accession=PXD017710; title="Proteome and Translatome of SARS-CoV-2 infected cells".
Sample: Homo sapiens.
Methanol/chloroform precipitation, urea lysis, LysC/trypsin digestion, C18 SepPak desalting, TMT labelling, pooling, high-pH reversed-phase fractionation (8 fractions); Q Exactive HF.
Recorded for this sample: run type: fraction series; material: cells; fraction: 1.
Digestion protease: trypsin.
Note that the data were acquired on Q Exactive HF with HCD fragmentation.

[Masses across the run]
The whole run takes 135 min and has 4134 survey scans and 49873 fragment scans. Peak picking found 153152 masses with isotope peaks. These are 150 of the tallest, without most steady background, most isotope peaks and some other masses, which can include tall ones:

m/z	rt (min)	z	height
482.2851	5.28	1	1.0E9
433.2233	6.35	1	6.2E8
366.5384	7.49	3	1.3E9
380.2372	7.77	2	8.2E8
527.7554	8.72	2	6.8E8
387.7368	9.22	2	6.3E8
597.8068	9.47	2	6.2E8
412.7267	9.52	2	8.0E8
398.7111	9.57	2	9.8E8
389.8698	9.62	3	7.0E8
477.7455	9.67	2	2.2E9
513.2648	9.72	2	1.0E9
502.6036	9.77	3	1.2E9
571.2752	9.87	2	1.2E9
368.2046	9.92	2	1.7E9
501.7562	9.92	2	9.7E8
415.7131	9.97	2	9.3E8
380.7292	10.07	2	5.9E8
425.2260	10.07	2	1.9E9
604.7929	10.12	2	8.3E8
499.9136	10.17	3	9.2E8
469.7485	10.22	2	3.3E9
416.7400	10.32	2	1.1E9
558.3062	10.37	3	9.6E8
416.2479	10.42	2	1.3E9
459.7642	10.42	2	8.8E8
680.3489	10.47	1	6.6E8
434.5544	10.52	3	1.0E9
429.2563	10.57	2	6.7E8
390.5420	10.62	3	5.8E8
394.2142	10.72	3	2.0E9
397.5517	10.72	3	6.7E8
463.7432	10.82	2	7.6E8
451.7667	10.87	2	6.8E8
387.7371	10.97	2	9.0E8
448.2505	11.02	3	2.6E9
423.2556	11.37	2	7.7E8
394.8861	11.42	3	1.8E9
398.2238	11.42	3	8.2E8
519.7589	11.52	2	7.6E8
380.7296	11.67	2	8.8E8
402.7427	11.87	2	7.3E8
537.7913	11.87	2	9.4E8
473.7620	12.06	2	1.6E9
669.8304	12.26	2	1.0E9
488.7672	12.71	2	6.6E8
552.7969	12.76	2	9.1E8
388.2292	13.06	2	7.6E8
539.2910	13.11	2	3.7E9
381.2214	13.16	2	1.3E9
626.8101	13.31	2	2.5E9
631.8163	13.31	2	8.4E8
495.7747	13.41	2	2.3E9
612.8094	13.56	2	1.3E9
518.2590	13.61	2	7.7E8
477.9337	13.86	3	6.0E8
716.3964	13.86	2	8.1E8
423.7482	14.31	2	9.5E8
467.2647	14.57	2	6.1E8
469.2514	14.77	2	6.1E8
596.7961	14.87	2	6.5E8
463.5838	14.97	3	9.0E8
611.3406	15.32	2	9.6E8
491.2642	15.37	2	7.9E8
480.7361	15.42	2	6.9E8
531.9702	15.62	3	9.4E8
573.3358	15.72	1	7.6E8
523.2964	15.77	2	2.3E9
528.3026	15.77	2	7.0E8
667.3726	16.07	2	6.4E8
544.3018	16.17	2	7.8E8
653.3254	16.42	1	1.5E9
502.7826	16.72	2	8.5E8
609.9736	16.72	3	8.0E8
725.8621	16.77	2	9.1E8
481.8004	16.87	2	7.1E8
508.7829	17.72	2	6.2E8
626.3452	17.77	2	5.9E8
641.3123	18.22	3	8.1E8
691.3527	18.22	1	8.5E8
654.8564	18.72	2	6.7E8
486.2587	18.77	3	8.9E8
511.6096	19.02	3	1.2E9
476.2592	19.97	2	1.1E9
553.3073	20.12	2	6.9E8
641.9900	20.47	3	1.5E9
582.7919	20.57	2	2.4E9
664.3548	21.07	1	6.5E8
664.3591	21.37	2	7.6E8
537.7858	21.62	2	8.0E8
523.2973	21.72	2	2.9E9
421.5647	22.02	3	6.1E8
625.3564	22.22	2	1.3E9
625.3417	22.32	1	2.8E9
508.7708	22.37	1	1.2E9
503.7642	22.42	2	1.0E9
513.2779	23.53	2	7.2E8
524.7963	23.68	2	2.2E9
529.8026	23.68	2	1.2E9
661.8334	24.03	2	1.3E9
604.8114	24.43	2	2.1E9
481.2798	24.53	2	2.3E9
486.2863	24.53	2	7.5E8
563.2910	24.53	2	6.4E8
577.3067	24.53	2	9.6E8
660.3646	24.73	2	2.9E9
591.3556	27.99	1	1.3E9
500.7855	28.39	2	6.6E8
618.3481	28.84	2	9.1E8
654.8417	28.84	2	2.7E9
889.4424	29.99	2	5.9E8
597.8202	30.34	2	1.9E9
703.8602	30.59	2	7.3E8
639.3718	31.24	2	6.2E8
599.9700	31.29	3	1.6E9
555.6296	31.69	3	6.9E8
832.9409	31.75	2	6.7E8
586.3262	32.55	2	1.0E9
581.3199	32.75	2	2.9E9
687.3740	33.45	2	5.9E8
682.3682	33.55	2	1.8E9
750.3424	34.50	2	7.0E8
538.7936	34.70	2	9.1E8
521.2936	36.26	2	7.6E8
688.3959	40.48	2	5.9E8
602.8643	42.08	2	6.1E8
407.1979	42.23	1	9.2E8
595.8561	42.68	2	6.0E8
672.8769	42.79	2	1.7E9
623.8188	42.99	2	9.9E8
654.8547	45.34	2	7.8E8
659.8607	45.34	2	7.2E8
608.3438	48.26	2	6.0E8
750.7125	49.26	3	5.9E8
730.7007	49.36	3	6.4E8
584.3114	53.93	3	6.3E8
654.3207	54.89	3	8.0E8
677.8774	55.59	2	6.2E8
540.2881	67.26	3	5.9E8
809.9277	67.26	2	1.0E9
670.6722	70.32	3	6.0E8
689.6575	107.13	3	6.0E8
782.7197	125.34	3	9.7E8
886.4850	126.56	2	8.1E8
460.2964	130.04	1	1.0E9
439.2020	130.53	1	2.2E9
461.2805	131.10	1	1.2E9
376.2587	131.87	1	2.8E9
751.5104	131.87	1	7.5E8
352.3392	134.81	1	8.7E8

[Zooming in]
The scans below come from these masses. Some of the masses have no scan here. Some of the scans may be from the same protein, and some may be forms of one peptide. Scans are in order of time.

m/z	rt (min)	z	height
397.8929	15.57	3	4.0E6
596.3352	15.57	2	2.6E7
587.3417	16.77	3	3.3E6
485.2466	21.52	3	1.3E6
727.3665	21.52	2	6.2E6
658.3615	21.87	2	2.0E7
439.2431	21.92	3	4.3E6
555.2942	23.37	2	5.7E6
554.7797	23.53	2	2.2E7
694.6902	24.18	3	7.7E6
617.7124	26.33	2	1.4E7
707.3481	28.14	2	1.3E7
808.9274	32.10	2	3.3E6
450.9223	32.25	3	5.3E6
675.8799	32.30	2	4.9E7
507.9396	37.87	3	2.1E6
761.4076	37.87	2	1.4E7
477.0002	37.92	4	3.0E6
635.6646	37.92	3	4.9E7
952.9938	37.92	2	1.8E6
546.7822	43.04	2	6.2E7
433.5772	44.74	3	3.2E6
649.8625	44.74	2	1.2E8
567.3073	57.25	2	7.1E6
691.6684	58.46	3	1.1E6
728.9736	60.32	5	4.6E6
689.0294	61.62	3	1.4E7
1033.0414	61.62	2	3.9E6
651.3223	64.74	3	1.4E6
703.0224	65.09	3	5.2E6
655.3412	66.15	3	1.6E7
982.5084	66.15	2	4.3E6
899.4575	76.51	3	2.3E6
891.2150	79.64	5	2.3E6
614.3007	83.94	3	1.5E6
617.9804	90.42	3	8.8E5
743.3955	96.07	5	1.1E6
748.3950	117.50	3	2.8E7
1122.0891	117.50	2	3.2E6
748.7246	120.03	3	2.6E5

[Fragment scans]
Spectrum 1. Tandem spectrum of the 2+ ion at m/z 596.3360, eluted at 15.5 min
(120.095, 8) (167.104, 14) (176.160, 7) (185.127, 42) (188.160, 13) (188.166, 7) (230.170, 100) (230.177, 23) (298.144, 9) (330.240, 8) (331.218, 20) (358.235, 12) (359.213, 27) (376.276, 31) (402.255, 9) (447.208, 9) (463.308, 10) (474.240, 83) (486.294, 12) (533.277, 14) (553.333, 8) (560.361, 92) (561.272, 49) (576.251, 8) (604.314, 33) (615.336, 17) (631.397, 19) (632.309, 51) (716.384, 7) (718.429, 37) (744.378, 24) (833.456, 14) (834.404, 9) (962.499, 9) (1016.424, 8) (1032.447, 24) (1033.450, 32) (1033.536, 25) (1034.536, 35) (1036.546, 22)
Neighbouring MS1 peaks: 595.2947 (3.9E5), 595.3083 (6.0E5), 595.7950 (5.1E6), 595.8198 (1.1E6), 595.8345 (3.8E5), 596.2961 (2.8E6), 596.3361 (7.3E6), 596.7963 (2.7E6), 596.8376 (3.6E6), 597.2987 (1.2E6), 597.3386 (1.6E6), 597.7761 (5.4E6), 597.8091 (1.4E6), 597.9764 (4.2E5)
Shortlist:
1) (+229.16)-EDSAPSK(+229.16) (very high)
From: Splicing factor 3A subunit 1 (SF3A1, Q15459)
Peak identities:
y1	376.276
y2	463.308
y3	560.361
y4	631.397
y5	718.429
y6	833.456
b1	359.213
b2	474.240
b3	561.272
b4	632.309
a1	331.218
a3	533.277
a4	604.314
intact tag	230.170

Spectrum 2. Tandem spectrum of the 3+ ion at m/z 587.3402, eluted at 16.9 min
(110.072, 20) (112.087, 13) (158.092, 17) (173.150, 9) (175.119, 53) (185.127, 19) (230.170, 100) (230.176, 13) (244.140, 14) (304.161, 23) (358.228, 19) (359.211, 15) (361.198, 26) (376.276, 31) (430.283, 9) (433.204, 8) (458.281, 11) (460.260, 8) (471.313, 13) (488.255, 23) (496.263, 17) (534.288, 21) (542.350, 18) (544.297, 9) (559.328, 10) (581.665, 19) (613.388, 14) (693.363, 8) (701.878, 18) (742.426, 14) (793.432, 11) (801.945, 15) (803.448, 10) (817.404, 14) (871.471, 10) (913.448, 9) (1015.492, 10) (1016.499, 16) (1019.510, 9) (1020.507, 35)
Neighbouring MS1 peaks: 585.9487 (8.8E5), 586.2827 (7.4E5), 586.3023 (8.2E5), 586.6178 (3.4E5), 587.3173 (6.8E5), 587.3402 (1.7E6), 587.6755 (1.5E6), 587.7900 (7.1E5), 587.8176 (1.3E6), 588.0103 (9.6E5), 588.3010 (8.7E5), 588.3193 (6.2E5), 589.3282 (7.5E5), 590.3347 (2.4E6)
Shortlist:
1) (+229.16)-RQEEEEVVRK(+229.16) (high)
From: YTH domain-containing family protein 1 (YTHDF1, Q9BYJ9)
Peak identities:
y1	376.276
y5^2	430.283
y7^2	559.328
parent-17^3	581.665
imm. R-17	112.087
intact tag	230.170
Probably mixed in: (+229.16)-QLAAEEER, 2+, precursor 587.82. Ions: y1 175.119, y2 304.161, y3 433.204, b2 471.313, b3 542.350, b4 613.388, b5 742.426, y7 817.404, b6 871.471

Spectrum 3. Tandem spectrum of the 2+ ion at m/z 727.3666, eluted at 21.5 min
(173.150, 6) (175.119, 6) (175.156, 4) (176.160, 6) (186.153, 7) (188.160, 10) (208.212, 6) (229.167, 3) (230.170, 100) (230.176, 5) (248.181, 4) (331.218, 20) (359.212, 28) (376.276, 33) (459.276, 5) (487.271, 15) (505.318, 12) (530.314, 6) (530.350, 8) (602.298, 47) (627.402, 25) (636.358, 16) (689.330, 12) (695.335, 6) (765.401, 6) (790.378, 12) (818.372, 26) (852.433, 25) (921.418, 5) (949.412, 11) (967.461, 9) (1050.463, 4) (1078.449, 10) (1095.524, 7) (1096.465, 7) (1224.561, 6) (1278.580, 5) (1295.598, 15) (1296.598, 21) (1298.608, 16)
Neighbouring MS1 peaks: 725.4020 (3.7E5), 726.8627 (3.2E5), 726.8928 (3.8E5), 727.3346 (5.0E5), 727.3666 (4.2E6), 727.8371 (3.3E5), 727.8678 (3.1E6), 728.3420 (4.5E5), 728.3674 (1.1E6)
Shortlist:
1) (+229.16)-EQDSEMEK(+229.16) (very high)
From: Nuclear autoantigenic sperm protein (NASP, P49321)
Peak identities:
y1	376.276
y2	505.318
y3	636.358
y4	765.401
y5	852.433
y6	967.461
y7	1095.524
b1	359.212
b2	487.271
b3	602.298
b4	689.330
b5	818.372
b6	949.412
b7	1078.449
a1	331.218
a2	459.276
a5	790.378
a6	921.418
a7	1050.463
intact tag	230.170

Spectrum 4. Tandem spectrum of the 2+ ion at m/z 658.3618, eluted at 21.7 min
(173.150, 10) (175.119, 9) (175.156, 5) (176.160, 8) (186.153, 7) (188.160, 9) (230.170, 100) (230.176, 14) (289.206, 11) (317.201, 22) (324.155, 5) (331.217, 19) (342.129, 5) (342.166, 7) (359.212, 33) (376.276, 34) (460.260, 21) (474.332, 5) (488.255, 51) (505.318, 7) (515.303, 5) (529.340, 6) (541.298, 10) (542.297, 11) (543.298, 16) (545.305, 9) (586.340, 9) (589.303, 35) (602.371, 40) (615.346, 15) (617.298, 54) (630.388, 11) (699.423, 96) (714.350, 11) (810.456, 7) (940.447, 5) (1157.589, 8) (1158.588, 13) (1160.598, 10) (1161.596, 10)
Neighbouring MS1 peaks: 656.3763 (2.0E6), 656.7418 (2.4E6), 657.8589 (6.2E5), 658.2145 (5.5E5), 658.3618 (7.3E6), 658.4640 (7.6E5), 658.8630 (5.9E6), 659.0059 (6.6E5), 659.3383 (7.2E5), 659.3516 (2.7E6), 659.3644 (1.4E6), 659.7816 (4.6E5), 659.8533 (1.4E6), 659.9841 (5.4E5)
Shortlist:
1) (+229.16)-EEEPPEK(+229.16) (very high)
From: SAP domain-containing ribonucleoprotein (SARNP, P82979)
Peak identities:
y1	376.276
y2	505.318
y3	602.371
y4	699.423
b1	359.212
b2	488.255
b3	617.298
b4	714.350
b6	940.447
y5-18	810.456
a1	331.217
a2	460.260
a3	589.303
int(EPP)	324.155
intact tag	230.170

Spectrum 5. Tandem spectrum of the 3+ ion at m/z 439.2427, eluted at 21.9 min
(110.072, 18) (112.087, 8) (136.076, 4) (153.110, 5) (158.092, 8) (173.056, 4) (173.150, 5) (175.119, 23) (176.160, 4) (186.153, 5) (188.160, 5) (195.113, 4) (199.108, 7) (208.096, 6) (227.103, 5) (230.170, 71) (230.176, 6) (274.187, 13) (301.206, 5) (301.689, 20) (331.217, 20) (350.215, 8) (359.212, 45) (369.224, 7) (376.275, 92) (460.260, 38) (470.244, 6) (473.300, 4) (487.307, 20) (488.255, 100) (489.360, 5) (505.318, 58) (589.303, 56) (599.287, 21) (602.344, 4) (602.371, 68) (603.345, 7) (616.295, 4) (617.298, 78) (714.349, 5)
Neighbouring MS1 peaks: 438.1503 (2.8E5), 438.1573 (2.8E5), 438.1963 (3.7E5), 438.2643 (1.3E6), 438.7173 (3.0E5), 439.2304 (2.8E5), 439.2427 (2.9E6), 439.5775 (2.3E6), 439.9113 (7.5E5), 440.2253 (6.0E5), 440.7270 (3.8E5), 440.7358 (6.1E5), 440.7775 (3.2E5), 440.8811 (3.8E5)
The same neutral mass as scan 4, in a different charge state and at about the same time. Recurring here: scan 4's b1, b2, b3, b4, y1, y2 and y3.
Shortlist:
1) (+229.16)-EEEPPEK(+229.16) (very high)
From: SAP domain-containing ribonucleoprotein (SARNP, P82979)
Peak identities:
y1	376.275
y2	505.318
y3	602.371
y3^2	301.689
y4^2	350.215
b1	359.212
b2	488.255
b3	617.298
b4	714.349
y2-18	487.307
b2-18	470.244
b3-18	599.287
a1	331.217
a2	460.260
a3	589.303
int(PP)	195.113
int(EP-28)	199.108
int(EP)	227.103
intact tag	230.170

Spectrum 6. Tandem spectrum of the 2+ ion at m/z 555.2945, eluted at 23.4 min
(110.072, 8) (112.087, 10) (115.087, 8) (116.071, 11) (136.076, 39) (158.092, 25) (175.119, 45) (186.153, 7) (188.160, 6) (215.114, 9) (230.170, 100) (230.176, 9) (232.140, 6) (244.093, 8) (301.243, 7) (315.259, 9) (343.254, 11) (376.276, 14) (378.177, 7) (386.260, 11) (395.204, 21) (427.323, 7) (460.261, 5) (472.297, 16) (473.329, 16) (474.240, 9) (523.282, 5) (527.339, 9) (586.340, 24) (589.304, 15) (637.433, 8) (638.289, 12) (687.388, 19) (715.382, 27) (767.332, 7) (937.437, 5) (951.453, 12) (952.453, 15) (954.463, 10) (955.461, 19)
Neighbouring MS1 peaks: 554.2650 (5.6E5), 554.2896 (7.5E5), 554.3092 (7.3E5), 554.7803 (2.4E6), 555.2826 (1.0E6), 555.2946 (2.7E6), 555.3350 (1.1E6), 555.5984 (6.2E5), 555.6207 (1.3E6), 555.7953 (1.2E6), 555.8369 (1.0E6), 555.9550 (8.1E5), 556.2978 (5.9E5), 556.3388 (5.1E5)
Shortlist:
1) (+229.16)-LENEYGR (very high)
From: Mediator of RNA polymerase II transcription subunit 8 (MED8, Q96G25)
Peak identities:
y1	175.119
y2	232.140
y3	395.204
y5	638.289
y6	767.332
b1	343.254
b2	472.297
b3	586.340
b4	715.382
y1-17	158.092
y2-17	215.114
y3-17	378.177
a1	315.259
a4	687.388
int(EN)	244.093
imm. R-17	112.087
imm. Y	136.076
intact tag	230.170

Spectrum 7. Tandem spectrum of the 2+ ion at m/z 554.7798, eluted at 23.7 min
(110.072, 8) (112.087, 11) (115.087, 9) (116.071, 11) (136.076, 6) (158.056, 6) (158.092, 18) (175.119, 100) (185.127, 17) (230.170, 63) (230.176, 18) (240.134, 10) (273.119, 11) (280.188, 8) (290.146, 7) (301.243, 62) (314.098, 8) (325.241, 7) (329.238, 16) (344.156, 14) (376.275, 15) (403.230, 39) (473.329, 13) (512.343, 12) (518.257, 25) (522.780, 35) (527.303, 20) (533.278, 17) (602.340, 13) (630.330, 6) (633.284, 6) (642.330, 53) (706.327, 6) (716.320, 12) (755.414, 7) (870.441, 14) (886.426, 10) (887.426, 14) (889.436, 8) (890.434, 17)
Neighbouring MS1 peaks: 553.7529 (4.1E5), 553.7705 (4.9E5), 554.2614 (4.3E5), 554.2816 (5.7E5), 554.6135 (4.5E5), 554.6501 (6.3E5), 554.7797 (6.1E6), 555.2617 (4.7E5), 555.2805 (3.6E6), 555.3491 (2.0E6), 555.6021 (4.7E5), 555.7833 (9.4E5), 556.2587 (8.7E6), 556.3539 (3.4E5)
Shortlist:
1) (+229.16)-VM(+15.99)DDLDR (very high)
From: Alanine--tRNA ligase, cytoplasmic (AARS1, P49588)
Peak identities:
y1	175.119
y2	290.146
y3	403.230
y4	518.257
y5	633.284
b1	329.238
b4	706.327
y1-17	158.092
y2-17	273.119
y6-64	716.320
b3-64	527.303
b4-64	642.330
b5-64	755.414
b6-64	870.441
a1	301.243
parent-64^2	522.780
imm. R-17	112.087
intact tag	230.170

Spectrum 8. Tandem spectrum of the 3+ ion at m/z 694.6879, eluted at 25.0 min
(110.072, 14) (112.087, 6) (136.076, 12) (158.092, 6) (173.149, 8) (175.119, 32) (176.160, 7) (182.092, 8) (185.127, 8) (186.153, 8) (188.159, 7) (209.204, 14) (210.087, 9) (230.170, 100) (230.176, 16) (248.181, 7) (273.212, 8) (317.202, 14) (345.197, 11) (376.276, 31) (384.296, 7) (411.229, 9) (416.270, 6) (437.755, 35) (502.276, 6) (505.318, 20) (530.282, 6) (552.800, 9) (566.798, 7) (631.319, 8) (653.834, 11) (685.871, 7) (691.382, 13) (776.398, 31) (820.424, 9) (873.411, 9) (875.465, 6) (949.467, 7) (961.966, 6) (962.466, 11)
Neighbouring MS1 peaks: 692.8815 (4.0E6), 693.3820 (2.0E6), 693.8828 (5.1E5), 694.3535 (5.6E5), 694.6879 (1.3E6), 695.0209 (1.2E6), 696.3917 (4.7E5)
Shortlist:
1) (+229.16)-SVSGTDVQEEC(+57.02)REK(+229.16) (high)
2) (+229.16)-DK(+229.16)GDEEEEGEEK(+229.16) picked at isotope +1 (very low)
More than one peptide fits the precursor and some of the fragments.
From: Nuclear autoantigenic sperm protein (NASP, P49321)
Peak identities (best match):
y1	376.276
y2	505.318
y4^2	411.229
y8^2	653.834
b1	317.202
b2	416.270
b6	776.398
b7	875.465
imm. R-17	112.087
intact tag	230.170

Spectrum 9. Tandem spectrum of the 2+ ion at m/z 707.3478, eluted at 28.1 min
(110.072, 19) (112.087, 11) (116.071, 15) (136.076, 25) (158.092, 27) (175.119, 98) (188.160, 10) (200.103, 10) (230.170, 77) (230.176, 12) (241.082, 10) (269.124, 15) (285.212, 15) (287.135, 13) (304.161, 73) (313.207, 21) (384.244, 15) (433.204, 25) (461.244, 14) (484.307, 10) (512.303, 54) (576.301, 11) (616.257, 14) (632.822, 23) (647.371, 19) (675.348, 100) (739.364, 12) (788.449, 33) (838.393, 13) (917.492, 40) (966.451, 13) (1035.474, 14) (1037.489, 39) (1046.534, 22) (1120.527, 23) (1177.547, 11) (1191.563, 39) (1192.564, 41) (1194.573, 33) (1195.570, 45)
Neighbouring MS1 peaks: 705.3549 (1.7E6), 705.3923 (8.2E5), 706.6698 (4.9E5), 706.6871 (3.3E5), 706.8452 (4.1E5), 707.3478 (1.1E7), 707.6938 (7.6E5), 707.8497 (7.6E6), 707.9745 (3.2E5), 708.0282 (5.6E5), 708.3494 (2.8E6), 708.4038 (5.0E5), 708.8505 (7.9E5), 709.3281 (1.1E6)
Shortlist:
1) (+229.16)-M(+15.99)AQYLEEER (very high)
From: Coiled-coil domain-containing protein 6 (CCDC6, Q16204)
Peak identities:
y1	175.119
y2	304.161
y3	433.204
y6	838.393
y7	966.451
y8	1037.489
b3	576.301
b4	739.364
y1-17	158.092
y2-17	287.135
b2-64	384.244
b3-64	512.303
b5-64	788.449
b6-64	917.492
b7-64	1046.534
parent-64^2	675.348
imm. R-17	112.087
imm. Y	136.076
intact tag	230.170

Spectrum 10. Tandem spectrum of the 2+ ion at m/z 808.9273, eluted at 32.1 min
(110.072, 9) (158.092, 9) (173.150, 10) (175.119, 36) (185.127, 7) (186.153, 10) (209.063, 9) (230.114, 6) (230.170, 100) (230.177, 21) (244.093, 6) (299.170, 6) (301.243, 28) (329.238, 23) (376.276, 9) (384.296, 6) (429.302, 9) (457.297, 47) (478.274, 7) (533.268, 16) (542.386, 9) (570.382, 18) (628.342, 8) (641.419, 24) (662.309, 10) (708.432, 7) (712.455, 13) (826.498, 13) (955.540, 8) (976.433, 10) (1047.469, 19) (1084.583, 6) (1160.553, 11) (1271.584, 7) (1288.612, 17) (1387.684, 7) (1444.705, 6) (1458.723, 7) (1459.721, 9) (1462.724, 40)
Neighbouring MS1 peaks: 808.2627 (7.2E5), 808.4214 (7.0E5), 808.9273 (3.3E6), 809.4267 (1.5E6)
Shortlist:
1) (+229.16)-VQIAANEETQER (very high)
From: Nuclear autoantigenic sperm protein (NASP, P49321)
Peak identities:
y1	175.119
y4	533.268
y5	662.309
y8	976.433
y9	1047.469
y10	1160.553
y11	1288.612
b1	329.238
b2	457.297
b3	570.382
b4	641.419
b5	712.455
b6	826.498
b7	955.540
b8	1084.583
y1-17	158.092
y11-17	1271.584
a1	301.243
a2	429.302
a3	542.386
int(IA)	185.127
int(TQ)	230.114
int(NE)	244.093
intact tag	230.170

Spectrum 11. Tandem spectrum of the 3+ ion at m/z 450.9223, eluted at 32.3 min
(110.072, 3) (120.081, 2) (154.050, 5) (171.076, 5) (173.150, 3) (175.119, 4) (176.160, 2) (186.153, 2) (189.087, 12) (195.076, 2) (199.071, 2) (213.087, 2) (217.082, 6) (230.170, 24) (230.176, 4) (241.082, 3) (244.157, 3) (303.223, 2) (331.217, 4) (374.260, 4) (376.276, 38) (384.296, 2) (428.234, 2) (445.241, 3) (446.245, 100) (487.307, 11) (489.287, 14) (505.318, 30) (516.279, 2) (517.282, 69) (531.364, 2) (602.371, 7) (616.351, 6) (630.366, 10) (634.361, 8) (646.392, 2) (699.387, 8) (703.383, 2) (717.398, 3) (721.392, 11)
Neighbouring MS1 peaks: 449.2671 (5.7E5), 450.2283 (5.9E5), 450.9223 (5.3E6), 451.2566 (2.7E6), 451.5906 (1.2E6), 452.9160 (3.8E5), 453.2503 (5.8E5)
Shortlist:
1) (+229.16)-TDAISEEK(+229.16) (very high)
From: Small COPII coat GTPase SAR1A (SAR1A, Q9NR31)
Peak identities:
y1	376.276
y2	505.318
y3	634.361
y4	721.392
b1	331.217
b2	446.245
b3	517.282
b4	630.366
b5	717.398
y2-18	487.307
y2-18^2	244.157
y3-18	616.351
y4-18	703.383
b2-18	428.234
b5-18	699.387
a1	303.223
a3	489.287
a4	602.371
parent-17^3	445.241
int(SE-28)	189.087
int(SE-18)	199.071
int(SE)	217.082
intact tag	230.170

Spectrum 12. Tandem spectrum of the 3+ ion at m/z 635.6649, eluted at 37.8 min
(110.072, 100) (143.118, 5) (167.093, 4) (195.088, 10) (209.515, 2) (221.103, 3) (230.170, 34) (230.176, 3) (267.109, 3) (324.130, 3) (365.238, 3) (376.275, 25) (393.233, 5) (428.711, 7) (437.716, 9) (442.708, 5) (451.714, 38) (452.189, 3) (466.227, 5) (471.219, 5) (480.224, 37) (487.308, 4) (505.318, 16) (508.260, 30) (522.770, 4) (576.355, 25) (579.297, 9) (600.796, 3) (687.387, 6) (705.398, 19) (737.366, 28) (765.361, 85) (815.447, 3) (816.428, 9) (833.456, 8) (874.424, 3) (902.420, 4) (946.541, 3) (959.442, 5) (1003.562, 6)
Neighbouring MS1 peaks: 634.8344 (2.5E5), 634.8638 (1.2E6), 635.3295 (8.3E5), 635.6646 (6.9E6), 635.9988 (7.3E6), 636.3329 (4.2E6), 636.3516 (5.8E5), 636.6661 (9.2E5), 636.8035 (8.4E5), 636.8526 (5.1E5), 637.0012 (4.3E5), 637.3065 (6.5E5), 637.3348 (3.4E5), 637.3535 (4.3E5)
Shortlist:
1) (+229.16)-YDAGEHGLQEAEK(+229.16) (very high)
From: Ubiquitin carboxyl-terminal hydrolase 7 (USP7, Q93009)
Peak identities:
y1	376.275
y2	505.318
y3	576.355
y4	705.398
y5	833.456
y6	946.541
y7	1003.562
b1	393.233
b2	508.260
b3	579.297
b5	765.361
b6	902.420
b6^2	451.714
b7	959.442
b7^2	480.224
b9^2	600.796
y2-18	487.308
y4-18	687.387
y5-18	815.447
y5-17	816.428
b6-18^2	442.708
b7-18^2	471.219
a1	365.238
a5	737.366
a6	874.424
int(HG-28)	167.093
int(HG)	195.088
int(EH)	267.109
int(GEH)	324.130
imm. H	110.072
intact tag	230.170

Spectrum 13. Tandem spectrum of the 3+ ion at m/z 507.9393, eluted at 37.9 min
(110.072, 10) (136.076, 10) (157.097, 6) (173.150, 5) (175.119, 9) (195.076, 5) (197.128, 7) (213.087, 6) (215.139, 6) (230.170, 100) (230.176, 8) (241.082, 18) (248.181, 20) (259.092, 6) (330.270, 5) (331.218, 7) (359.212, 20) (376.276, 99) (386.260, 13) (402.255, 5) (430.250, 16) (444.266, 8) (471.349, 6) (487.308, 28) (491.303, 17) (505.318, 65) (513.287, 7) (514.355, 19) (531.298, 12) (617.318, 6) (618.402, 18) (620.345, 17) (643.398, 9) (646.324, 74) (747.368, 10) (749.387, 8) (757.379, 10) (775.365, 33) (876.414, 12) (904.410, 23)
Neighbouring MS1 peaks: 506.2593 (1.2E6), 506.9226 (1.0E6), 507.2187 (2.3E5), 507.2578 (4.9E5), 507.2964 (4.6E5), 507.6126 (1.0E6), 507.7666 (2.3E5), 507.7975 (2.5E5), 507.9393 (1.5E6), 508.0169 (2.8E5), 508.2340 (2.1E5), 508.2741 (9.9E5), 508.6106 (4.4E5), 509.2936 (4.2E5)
Shortlist:
1) (+229.16)-EATDEELEK(+229.16) (very high)
From: Cullin-4B (CUL4B, Q13620)
Peak identities:
y1	376.276
y2	505.318
y3	618.402
b1	359.212
b2	430.250
b3	531.298
b4	646.324
b5	775.365
b6	904.410
y2-18	487.308
b3-18	513.287
a1	331.218
a2	402.255
a5	747.368
a6	876.414
int(EE-18)	241.082
int(EE)	259.092
intact tag	230.170

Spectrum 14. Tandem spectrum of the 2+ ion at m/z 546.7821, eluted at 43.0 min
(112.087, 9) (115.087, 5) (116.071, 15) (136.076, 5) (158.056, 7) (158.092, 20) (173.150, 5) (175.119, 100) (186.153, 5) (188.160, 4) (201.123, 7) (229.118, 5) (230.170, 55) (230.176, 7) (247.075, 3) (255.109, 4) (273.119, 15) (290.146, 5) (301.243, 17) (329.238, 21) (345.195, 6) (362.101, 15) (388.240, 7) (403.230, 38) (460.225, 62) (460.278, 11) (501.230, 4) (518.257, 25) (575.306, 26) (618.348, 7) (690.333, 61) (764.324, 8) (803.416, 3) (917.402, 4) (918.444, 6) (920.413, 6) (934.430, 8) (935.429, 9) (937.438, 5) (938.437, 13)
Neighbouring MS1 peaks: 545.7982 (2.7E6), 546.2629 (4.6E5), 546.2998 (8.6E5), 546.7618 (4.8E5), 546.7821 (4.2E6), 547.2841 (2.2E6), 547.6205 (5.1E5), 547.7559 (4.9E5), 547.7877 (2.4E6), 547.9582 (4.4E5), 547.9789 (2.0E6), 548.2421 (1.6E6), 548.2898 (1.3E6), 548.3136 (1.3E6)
Compared with scan 7, this peptide measures about 16.00 Da lighter. Shared peaks include scan 7's b1, y1, y2, y3 and y4. Moved by the same mass: that scan's b4 to 690.333.
Shortlist:
1) (+229.16)-VMDDLDR (very high)
From: Alanine--tRNA ligase, cytoplasmic (AARS1, P49588)
Peak identities:
y1	175.119
y2	290.146
y3	403.230
y4	518.257
y6	764.324
b1	329.238
b2	460.278
b3	575.306
b4	690.333
b5	803.416
b6	918.444
y1-17	158.092
y2-17	273.119
y4-17	501.230
a1	301.243
int(DL-28)	201.123
int(DL)	229.118
int(MD)	247.075
int(MDD)	362.101
imm. R-17	112.087
intact tag	230.170

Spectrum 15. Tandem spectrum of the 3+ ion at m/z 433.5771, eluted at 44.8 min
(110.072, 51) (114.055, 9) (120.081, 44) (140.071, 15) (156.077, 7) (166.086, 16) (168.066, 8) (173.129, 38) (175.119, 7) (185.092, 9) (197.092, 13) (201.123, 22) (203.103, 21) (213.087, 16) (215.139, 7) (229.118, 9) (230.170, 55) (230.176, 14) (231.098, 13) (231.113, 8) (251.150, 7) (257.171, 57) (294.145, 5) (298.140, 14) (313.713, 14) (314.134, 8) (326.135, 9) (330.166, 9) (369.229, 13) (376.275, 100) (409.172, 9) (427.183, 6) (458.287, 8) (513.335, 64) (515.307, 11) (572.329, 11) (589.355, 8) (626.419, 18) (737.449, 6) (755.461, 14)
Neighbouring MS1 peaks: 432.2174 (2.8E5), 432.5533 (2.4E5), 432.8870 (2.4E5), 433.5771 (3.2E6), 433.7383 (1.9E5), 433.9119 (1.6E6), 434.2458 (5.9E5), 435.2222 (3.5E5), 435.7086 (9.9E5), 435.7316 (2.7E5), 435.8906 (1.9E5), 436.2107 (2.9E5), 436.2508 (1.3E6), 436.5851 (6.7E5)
Shortlist:
1) (+42.01)-ATETVELHK(+229.16) (very high)
From: SAP domain-containing ribonucleoprotein (SARNP, P82979)
Peak identities:
y1	376.275
y2	513.335
y2^2	257.171
y3	626.419
y3^2	313.713
y4	755.461
b1	114.055
y4-18	737.449
y4-18^2	369.229
b2-18	197.092
b3-18	326.135
b4-18	427.183
int(TV-28)	173.129
int(TV)	201.123
int(TE-28)	203.103
int(TE-18)	213.087
int(VE)	229.118
int(TE)	231.098
int(LH)	251.150
int(ETV)	330.166
imm. H	110.072
intact tag	230.170

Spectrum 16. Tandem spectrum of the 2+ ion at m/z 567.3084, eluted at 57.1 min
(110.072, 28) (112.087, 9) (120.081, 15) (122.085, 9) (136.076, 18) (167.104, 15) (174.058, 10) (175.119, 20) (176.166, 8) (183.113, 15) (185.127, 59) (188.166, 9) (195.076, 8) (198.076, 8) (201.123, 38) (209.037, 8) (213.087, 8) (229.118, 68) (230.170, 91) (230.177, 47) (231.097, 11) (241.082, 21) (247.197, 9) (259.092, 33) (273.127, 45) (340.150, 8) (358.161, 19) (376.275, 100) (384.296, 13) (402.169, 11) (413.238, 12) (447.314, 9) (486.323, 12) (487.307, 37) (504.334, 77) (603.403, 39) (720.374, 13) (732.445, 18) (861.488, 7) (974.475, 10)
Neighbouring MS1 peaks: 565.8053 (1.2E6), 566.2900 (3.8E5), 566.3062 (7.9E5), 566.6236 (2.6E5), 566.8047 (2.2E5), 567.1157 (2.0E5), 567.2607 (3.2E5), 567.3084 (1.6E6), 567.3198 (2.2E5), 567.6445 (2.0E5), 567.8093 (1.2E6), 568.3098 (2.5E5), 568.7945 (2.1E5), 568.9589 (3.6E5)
Shortlist:
1) (+42.01)-MVEEVQK(+229.16) (very high)
From: Pleiotropic regulator 1 (PLRG1, O43660)
Peak identities:
y1	376.275
y2	504.334
y3	603.403
y4	732.445
y5	861.488
b1	174.058
b2	273.127
b3	402.169
y2-18	486.323
y2-17	487.307
int(VEE-18)	340.150
int(VEE)	358.161
intact tag	230.170

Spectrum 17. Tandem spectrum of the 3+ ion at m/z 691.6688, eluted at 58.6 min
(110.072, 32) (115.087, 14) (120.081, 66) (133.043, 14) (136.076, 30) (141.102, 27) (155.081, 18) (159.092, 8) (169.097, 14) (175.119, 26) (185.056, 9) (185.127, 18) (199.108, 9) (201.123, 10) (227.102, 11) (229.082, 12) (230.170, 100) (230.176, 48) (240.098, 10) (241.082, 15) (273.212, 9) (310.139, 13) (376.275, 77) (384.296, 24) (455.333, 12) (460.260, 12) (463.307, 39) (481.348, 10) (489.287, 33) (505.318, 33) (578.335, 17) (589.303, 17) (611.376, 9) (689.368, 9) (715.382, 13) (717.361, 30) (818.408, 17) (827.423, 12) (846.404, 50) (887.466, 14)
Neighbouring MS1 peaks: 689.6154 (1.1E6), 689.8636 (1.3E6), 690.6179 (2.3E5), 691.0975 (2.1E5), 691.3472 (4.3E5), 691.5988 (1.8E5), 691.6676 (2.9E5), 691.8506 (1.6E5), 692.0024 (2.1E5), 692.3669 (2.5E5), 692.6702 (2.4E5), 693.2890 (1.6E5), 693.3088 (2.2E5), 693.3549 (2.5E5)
Shortlist:
1) (+229.16)-TEEQEFC(+57.02)DLNDSK(+229.16) (very high)
From: tRNA-uridine aminocarboxypropyltransferase 1 (DTWD1, Q8N5C7)
Peak identities:
y1	376.275
y2	463.307
y3	578.335
b2	460.260
b3	589.303
b4	717.361
b5	846.404
a4	689.368
a5	818.408
imm. F	120.081
imm. C(cam)	133.043
intact tag	230.170

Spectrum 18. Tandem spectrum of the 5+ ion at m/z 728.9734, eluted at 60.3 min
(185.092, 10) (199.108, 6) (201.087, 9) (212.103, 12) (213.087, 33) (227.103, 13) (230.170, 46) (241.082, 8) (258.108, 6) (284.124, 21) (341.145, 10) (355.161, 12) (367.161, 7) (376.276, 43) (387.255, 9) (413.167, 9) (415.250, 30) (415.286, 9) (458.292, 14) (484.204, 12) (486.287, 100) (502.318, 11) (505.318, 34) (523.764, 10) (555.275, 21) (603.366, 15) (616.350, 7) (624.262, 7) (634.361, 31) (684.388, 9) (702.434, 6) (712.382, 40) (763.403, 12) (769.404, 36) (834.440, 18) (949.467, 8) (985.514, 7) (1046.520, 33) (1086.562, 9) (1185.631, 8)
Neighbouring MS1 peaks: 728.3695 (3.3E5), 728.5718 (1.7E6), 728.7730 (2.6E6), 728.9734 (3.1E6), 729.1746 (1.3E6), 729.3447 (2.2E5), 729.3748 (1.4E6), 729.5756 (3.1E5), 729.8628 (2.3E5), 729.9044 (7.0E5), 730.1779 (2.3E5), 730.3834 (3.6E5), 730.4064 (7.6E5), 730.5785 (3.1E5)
Shortlist:
1) (+229.16)-GGAAPEGPNEAEVTSGK(+229.16)PEQEVPDAEEEK(+229.16) picked at isotope +2 (high)
From: Nuclear autoantigenic sperm protein (NASP, P49321)
Peak identities:
y1	376.276
y2	505.318
y3	634.361
y4	763.403
y5	834.440
y6	949.467
y7	1046.520
y7^2	523.764
b3	415.250
b4	486.287
b6	712.382
b7	769.404
y3-18	616.350
a3	387.255
a4	458.292
a6	684.388
int(PD-28)	185.092
int(PE-28)	199.108
int(EA)	201.087
int(PN)	212.103
int(PD)	213.087
int(PE)	227.103
int(EQ)	258.108
int(PEG)	284.124
int(PNE)	341.145
int(PEQ)	355.161
int(PDAE)	413.167
int(GK(+229.16))	415.286
int(PEQE)	484.204
int(SGK(+229.16))	502.318
int(TSGK(+229.16))	603.366
int(PEGPNE)	624.262
intact tag	230.170

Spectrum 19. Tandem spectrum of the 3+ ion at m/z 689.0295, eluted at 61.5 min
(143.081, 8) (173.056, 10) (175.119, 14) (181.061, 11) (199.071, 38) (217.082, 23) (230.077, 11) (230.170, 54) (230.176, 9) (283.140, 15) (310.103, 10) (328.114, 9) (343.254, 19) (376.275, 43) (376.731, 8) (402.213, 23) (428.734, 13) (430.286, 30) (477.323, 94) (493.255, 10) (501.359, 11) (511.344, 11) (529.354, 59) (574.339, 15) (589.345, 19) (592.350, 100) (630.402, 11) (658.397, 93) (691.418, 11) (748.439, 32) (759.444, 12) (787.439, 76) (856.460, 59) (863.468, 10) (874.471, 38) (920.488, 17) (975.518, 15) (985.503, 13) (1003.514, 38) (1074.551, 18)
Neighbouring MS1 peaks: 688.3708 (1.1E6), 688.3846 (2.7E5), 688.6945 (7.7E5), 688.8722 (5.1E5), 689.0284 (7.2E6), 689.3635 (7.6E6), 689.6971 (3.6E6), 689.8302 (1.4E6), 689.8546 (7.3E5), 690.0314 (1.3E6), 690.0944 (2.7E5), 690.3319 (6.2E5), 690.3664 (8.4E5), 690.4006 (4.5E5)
Shortlist:
1) (+229.16)-LSVEESEAAGDGVDTK(+229.16) (very high)
From: Nuclear autoantigenic sperm protein (NASP, P49321)
Peak identities:
y1	376.275
y2	477.323
y3	592.350
y4	691.418
y5	748.439
y6	863.468
y7	920.488
b1	343.254
b2	430.286
b3	529.354
b4	658.397
b5	787.439
b6	874.471
b7	1003.514
b8	1074.551
y3-18	574.339
b3-18	511.344
b6-18	856.460
b7-18	985.503
a3	501.359
a4	630.402
a5	759.444
a7	975.518
int(AA)	143.081
int(GD)	173.056
int(ES-18)	199.071
int(ES)	217.082
int(GDG)	230.077
intact tag	230.170

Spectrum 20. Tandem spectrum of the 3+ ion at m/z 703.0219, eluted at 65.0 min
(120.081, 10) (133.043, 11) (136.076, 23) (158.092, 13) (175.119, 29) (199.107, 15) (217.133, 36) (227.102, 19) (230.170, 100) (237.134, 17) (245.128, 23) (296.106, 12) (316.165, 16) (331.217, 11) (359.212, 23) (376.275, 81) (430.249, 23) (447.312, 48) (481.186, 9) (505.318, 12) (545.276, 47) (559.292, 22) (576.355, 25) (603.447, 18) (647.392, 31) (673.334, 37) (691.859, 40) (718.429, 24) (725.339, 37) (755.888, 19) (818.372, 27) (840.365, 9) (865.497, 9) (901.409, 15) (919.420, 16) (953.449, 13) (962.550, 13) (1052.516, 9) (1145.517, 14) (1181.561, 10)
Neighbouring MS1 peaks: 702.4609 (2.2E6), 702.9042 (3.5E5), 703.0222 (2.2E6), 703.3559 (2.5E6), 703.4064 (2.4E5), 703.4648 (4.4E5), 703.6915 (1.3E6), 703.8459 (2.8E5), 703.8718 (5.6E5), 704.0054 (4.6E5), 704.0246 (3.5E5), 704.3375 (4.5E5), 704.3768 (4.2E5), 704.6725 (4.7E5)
Shortlist:
1) (+229.16)-EAENPREVLDQVC(+57.02)YR (very high)
From: Splicing factor 3A subunit 1 (SF3A1, Q15459)
Peak identities:
y1	175.119
y5	725.339
y6	840.365
y7	953.449
y8	1052.516
y9	1181.561
b1	359.212
b2	430.249
b3	559.292
b4	673.334
b10^2	691.859
b11^2	755.888
y1-17	158.092
y3-17	481.186
a1	331.217
imm. C(cam)	133.043
imm. Y	136.076
intact tag	230.170

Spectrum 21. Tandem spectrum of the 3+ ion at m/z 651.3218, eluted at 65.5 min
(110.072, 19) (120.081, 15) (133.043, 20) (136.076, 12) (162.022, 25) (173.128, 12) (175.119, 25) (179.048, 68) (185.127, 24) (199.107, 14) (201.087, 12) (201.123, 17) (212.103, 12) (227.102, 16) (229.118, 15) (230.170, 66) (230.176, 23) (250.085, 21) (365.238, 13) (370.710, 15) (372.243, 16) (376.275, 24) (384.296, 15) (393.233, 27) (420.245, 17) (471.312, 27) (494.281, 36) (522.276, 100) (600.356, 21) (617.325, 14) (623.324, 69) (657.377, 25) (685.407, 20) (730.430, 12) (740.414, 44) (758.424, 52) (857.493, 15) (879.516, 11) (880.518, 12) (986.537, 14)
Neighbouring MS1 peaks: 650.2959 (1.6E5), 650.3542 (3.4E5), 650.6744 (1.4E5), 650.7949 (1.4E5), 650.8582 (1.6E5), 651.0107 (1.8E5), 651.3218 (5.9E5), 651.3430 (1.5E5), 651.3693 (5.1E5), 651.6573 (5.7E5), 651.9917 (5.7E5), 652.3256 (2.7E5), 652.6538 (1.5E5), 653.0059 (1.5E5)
Shortlist:
1) (+229.16)-AAVEGTVEAGATVESTAC(+57.02) (very high)
From: Nuclear autoantigenic sperm protein (NASP, P49321)
Peak identities:
y1	179.048
y2	250.085
b2	372.243
b3	471.312
b4	600.356
b5	657.377
b6	758.424
b7	857.493
b8	986.537
b6-18	740.414
a6	730.430
imm. C(cam)	133.043
intact tag	230.170

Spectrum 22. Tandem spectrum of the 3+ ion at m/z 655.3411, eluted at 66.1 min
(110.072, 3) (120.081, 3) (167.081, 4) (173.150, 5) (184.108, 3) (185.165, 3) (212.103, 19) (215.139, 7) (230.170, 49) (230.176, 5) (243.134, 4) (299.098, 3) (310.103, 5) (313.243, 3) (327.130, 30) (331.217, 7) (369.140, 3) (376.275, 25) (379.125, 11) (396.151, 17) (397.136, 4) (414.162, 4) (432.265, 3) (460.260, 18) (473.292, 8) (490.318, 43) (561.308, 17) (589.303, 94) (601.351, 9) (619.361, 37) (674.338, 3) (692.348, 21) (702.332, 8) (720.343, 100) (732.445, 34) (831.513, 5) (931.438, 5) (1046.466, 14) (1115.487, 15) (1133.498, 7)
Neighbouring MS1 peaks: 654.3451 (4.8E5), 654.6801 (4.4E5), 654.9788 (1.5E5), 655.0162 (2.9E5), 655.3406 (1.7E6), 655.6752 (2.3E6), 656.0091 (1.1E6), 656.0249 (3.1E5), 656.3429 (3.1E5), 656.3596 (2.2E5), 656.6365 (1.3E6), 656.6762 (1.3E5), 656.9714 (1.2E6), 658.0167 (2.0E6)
Shortlist:
1) (+229.16)-TEEMPNDSVLENK(+229.16) (very high)
From: Nuclear autoantigenic sperm protein (NASP, P49321)
Peak identities:
y1	376.275
y2	490.318
y3	619.361
y4	732.445
y5	831.513
b1	331.217
b2	460.260
b3	589.303
b4	720.343
b6	931.438
b7	1046.466
b8	1133.498
y2-17	473.292
y3-18	601.351
b4-18	702.332
b8-18	1115.487
a2	432.265
a3	561.308
a4	692.348
int(PN-28)	184.108
int(PN)	212.103
int(LE-28)	215.139
int(LE)	243.134
int(PND)	327.130
int(PNDS)	414.162
intact tag	230.170

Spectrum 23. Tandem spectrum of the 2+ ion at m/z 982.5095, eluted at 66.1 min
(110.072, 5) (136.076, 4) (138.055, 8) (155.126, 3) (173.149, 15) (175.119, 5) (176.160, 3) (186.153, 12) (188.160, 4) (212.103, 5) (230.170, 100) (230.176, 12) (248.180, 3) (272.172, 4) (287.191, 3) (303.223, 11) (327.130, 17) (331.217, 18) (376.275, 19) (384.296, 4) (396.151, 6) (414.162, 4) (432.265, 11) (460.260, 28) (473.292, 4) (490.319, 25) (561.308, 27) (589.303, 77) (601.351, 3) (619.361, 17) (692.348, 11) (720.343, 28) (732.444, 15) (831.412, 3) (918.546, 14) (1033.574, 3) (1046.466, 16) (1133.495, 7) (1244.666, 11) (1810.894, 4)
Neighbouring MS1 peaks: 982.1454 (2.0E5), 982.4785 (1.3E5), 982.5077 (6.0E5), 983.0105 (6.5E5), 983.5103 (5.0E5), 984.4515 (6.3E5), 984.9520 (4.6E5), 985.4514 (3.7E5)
Same neutral mass as scan 22, in a different charge state and at about the same time. The peaks in common include that scan's b3, b4, b7, b8, y1, y2, y3 and y4.
Shortlist:
1) (+229.16)-TEEMPNDSVLENK(+229.16) (very high)
From: Nuclear autoantigenic sperm protein (NASP, P49321)
Peak identities:
y1	376.275
y2	490.319
y3	619.361
y4	732.444
y6	918.546
y7	1033.574
y9	1244.666
b1	331.217
b2	460.260
b3	589.303
b4	720.343
b7	1046.466
b8	1133.495
y2-17	473.292
y3-18	601.351
a1	303.223
a2	432.265
a3	561.308
a4	692.348
int(PN)	212.103
int(PND)	327.130
int(PNDS)	414.162
intact tag	230.170

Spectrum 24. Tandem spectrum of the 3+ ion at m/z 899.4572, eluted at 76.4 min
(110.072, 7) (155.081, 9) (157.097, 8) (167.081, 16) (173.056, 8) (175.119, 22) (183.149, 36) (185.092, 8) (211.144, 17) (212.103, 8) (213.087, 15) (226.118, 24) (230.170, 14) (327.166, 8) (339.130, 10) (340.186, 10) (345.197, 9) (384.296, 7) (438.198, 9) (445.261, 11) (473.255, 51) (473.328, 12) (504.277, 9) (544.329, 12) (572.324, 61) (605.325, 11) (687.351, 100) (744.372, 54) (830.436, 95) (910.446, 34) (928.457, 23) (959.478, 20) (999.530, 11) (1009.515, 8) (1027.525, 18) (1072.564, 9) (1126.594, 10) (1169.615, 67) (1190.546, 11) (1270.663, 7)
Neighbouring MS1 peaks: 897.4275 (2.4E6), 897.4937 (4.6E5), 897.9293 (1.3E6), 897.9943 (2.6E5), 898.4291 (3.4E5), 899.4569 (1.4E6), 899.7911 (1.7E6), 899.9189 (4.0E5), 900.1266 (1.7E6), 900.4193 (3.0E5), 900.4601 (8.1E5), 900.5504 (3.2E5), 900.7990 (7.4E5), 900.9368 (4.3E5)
Shortlist:
1) (+229.16)-DGAVN(+0.98)GPSVVGDQTPIEPQTSIER (very high)
From: Nuclear autoantigenic sperm protein (NASP, P49321)
Peak identities:
y1	175.119
y4	504.277
y5	605.325
y7	830.436
y8	959.478
y9	1072.564
y10	1169.615
y11	1270.663
b1	345.197
b3	473.255
b4	572.324
b5	687.351
b6	744.372
b8	928.457
b9	1027.525
b10	1126.594
b8-18	910.446
b9-18	1009.515
a3	445.261
a4	544.329
a9	999.530
int(GP)	155.081
int(VG)	157.097
int(PS-18)	167.081
int(N(+0.98)G)	173.056
int(PI-28)	183.149
int(PS)	185.092
int(PI)	211.144
int(PQ)	226.118
int(QTP)	327.166
int(PIE)	340.186
intact tag	230.170

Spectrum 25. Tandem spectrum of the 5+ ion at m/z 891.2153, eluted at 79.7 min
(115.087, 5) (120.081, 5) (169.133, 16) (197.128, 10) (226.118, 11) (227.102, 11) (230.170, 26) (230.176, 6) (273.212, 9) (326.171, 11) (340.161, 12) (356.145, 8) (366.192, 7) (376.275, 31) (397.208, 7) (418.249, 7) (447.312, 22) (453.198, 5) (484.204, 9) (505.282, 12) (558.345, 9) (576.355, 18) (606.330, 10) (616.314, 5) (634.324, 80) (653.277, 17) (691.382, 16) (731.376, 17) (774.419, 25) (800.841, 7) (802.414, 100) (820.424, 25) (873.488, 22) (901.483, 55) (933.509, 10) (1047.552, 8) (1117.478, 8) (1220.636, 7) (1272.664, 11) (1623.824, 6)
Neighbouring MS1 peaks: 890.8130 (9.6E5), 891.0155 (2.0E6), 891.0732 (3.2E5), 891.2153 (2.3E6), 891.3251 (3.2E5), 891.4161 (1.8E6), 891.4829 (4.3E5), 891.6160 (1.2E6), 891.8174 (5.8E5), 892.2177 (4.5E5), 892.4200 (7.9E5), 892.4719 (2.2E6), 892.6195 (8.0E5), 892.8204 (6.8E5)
Shortlist: unassigned

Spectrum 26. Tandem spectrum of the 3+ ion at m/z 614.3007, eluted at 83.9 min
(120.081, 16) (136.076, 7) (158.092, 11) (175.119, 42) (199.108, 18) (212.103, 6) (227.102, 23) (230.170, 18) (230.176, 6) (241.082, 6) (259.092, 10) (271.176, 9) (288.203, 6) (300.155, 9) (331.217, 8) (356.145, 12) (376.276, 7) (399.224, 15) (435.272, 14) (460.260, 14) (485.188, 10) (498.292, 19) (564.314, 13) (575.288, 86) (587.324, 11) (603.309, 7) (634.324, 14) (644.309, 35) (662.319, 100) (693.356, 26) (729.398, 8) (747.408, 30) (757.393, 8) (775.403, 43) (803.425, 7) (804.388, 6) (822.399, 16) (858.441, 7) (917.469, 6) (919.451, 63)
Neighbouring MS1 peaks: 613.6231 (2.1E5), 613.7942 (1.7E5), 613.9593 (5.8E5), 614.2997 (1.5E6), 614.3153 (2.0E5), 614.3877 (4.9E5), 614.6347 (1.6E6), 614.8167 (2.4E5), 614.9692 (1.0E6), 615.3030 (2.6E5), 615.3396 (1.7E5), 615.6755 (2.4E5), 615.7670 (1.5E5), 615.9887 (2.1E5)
Shortlist:
1) (+229.16)-TEDSLM(+15.99)PEEEFLR (very high)
From: Splicing factor 3A subunit 1 (SF3A1, Q15459)
Peak identities:
y1	175.119
y2	288.203
y3	435.272
y4	564.314
y5	693.356
y6	822.399
y7	919.451
b1	331.217
b2	460.260
b3	575.288
b4	662.319
b5	775.403
y1-17	158.092
y2-17	271.176
y6-18	804.388
b4-18	644.309
b5-18	757.393
b6-64	858.441
a4	634.324
a5	747.408
int(PE-28)	199.108
int(PE)	227.102
int(EE-18)	241.082
int(EE)	259.092
int(PEE)	356.145
int(PEEE)	485.188
imm. F	120.081
intact tag	230.170

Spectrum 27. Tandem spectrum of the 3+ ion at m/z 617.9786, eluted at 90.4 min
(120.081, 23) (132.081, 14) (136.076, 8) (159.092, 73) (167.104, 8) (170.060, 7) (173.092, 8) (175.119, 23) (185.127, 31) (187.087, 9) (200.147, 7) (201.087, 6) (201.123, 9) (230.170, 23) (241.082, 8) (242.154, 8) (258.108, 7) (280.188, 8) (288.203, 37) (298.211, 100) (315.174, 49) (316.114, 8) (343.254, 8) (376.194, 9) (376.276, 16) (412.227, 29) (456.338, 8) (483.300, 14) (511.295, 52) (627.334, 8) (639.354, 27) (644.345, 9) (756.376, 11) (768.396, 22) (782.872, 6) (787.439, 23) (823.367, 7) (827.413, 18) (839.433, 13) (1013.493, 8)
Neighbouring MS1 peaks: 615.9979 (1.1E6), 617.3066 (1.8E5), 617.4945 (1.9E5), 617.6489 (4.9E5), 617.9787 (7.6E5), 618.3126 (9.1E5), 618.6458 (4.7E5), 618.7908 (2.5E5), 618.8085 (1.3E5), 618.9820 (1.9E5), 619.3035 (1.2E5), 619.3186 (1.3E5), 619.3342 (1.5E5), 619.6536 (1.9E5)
Shortlist:
1) (+229.16)-LLSEDIEGFQDSNR (high)
From: Hephaestin (HEPH, Q9BQS7)
Peak identities:
y1	175.119
y3	376.194
y7	823.367
b1	343.254
b2	456.338
b5	787.439
imm. F	120.081
intact tag	230.170

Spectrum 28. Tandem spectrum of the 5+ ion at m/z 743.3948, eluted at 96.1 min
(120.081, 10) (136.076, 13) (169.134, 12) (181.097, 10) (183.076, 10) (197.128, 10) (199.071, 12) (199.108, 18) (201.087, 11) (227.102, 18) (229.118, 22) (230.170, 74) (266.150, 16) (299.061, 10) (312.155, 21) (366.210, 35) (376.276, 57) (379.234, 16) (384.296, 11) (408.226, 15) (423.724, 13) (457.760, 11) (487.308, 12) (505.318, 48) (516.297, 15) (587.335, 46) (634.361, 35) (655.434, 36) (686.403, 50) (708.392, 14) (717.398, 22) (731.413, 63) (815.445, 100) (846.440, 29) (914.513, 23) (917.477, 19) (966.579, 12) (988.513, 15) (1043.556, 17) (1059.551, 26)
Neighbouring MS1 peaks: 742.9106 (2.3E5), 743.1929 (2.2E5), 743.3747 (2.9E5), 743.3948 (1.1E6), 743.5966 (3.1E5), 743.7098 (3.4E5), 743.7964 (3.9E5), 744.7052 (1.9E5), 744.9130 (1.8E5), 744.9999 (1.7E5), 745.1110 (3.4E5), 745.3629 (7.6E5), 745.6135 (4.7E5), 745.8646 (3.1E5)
Shortlist:
1) (+229.16)-QGTAVEVEAESLDPTVK(+229.16)PVDVGGDEPEEK(+229.16) picked at isotope +1 (high)
From: Nuclear autoantigenic sperm protein (NASP, P49321)
Peak identities:
y1	376.276
y2	505.318
y3	634.361
y4	731.413
y4^2	366.210
b3	516.297
b4	587.335
b5	686.403
b6	815.445
b7	914.513
b8	1043.556
y2-18	487.308
int(PV-28)	169.134
int(PT-18)	181.097
int(EA-18)	183.076
int(PV)	197.128
int(PT)	199.108
int(EA)	201.087
int(EP)	227.102
int(VE)	229.118
int(PVD)	312.155
int(PTVK(+229.16))	655.434
intact tag	230.170

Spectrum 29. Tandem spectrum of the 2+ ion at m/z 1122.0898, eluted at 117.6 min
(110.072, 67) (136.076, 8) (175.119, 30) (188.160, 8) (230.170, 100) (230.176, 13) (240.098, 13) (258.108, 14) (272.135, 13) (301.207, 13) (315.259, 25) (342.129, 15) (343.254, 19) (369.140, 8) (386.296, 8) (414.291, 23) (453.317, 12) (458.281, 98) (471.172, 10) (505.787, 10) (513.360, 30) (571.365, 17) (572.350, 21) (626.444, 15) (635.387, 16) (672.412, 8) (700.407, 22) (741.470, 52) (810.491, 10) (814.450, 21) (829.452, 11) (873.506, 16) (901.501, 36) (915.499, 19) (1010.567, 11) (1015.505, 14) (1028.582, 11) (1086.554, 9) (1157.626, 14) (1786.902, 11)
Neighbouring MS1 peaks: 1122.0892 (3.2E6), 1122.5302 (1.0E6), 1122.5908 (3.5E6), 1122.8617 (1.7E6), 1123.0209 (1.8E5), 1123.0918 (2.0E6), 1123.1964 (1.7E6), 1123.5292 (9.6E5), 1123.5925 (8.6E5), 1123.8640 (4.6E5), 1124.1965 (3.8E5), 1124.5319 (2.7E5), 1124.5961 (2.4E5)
Shortlist:
1) (+229.16)-IDLENTLEQEQEALVNR (very high)
From: Coiled-coil domain-containing protein 6 (CCDC6, Q16204)
Peak identities:
y1	175.119
y5	572.350
y7	829.452
y9	1086.554
b1	343.254
b2	458.281
b3	571.365
b4	700.407
b5	814.450
b6	915.499
b7	1028.582
b8	1157.626
y2-17	272.135
b7-18	1010.567
a1	315.259
a4	672.412
intact tag	230.170
Probably mixed in: (+229.16)-ALVLDC(+57.02)HYPEDEVGQEDEAESDIFSIR, 3+, precursor 1122.53. Ions: b2 414.291, b3 513.360, b4 626.444, y5 635.387, b5 741.470, b6 901.501

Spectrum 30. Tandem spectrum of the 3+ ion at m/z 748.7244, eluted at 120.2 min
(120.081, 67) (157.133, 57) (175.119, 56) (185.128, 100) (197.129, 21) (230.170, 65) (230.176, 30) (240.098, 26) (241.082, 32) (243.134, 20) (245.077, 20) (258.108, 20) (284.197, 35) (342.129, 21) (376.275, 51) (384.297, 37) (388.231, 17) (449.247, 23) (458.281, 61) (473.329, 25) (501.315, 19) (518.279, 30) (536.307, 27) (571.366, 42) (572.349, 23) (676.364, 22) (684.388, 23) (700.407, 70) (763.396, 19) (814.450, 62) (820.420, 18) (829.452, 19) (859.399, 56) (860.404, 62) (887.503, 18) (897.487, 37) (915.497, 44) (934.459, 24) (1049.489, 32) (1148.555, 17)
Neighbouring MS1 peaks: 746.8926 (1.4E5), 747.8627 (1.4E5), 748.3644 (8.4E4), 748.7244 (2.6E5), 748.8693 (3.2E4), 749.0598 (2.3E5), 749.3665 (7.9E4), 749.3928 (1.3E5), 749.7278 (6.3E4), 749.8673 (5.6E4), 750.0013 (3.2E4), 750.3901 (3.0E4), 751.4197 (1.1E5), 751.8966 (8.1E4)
Shortlist:
1) (+229.16)-IDLENTLEQ(+0.98)EQEALVNR (low)
From: Coiled-coil domain-containing protein 6 (CCDC6, Q16204), if the peptide is right
Peak identities:
y1	175.119
y3	388.231
y4	501.315
y5	572.349
y7	829.452
b2	458.281
b3	571.366
b4	700.407
b5	814.450
b6	915.497
b6-18	897.487
a6	887.503
int(ALV)	284.197
intact tag	230.170

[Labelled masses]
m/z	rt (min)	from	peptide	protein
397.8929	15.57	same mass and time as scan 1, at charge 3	(+229.16)-EDSAPSK(+229.16)	SF3A1
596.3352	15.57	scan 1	(+229.16)-EDSAPSK(+229.16)	SF3A1
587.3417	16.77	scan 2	(+229.16)-RQEEEEVVRK(+229.16)	YTHDF1
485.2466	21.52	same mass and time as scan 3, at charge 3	(+229.16)-EQDSEMEK(+229.16)	NASP
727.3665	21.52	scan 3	(+229.16)-EQDSEMEK(+229.16)	NASP
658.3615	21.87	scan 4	(+229.16)-EEEPPEK(+229.16)	SARNP
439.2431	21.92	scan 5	(+229.16)-EEEPPEK(+229.16)	SARNP
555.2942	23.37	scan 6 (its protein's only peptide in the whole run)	(+229.16)-LENEYGR	MED8 (rests on one peptide)
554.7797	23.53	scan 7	(+229.16)-VM(+15.99)DDLDR	AARS1
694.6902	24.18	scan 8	(+229.16)-SVSGTDVQEEC(+57.02)REK(+229.16)	NASP
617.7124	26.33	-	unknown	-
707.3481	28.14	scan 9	(+229.16)-M(+15.99)AQYLEEER	CCDC6
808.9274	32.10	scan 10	(+229.16)-VQIAANEETQER	NASP
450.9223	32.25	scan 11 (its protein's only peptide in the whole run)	(+229.16)-TDAISEEK(+229.16)	SAR1A (rests on one peptide)
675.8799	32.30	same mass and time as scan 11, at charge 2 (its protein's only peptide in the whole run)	(+229.16)-TDAISEEK(+229.16)	SAR1A (rests on one peptide)
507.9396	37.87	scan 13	(+229.16)-EATDEELEK(+229.16)	CUL4B
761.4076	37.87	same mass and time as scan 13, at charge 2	(+229.16)-EATDEELEK(+229.16)	CUL4B
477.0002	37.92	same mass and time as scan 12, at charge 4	(+229.16)-YDAGEHGLQEAEK(+229.16)	USP7
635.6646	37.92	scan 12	(+229.16)-YDAGEHGLQEAEK(+229.16)	USP7
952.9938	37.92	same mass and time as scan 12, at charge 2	(+229.16)-YDAGEHGLQEAEK(+229.16)	USP7
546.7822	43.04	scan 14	(+229.16)-VMDDLDR	AARS1
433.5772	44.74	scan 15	(+42.01)-ATETVELHK(+229.16)	SARNP
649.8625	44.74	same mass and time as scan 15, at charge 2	(+42.01)-ATETVELHK(+229.16)	SARNP
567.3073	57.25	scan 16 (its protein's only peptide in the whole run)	(+42.01)-MVEEVQK(+229.16)	PLRG1 (rests on one peptide)
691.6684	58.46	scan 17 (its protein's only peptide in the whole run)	(+229.16)-TEEQEFC(+57.02)DLNDSK(+229.16)	DTWD1 (rests on one peptide)
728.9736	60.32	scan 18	(+229.16)-GGAAPEGPNEAEVTSGK(+229.16)PEQEVPDAEEEK(+229.16) picked at isotope +2	NASP
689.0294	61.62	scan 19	(+229.16)-LSVEESEAAGDGVDTK(+229.16)	NASP
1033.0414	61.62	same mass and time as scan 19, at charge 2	(+229.16)-LSVEESEAAGDGVDTK(+229.16)	NASP
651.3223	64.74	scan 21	(+229.16)-AAVEGTVEAGATVESTAC(+57.02)	NASP
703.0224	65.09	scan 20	(+229.16)-EAENPREVLDQVC(+57.02)YR	SF3A1
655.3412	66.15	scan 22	(+229.16)-TEEMPNDSVLENK(+229.16)	NASP
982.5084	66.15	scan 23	(+229.16)-TEEMPNDSVLENK(+229.16)	NASP
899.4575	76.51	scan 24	(+229.16)-DGAVN(+0.98)GPSVVGDQTPIEPQTSIER	NASP
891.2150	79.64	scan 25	unknown	-
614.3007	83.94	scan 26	(+229.16)-TEDSLM(+15.99)PEEEFLR	SF3A1
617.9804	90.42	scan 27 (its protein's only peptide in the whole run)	(+229.16)-LLSEDIEGFQDSNR	HEPH (rests on one peptide)
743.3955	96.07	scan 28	(+229.16)-QGTAVEVEAESLDPTVK(+229.16)PVDVGGDEPEEK(+229.16) picked at isotope +1	NASP
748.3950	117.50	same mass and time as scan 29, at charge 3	(+229.16)-IDLENTLEQEQEALVNR	CCDC6
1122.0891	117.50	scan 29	(+229.16)-IDLENTLEQEQEALVNR	CCDC6
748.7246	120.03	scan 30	(+229.16)-IDLENTLEQ(+0.98)EQEALVNR (only a guess)	CCDC6, if the peptide is right

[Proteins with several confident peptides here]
- Scans 1, 20 and 26: 3 peptides of Splicing factor 3A subunit 1 (SF3A1, Q15459). These scans cover residues 31-37, 232-246 and 687-699 of its 793 residues.
- Scans 3, 8, 10, 18, 19, 21, 22, 23, 24 and 28: 9 peptides of Nuclear autoantigenic sperm protein (NASP, P49321). These scans cover residues 173-180, 215-257, 289-317, 377-400, 427-442, 456-467, 490-502 and 771-788 of its 788 residues.
- Scans 4, 5 and 15: 2 peptides of SAP domain-containing ribonucleoprotein (SARNP, P82979). These scans cover residues 2-10 and 74-80 of its 210 residues.
- Scans 9 and 29: 2 peptides of Coiled-coil domain-containing protein 6 (CCDC6, Q16204). These scans cover residues 200-216 and 287-295 of its 474 residues. Scan 30 may belong here too.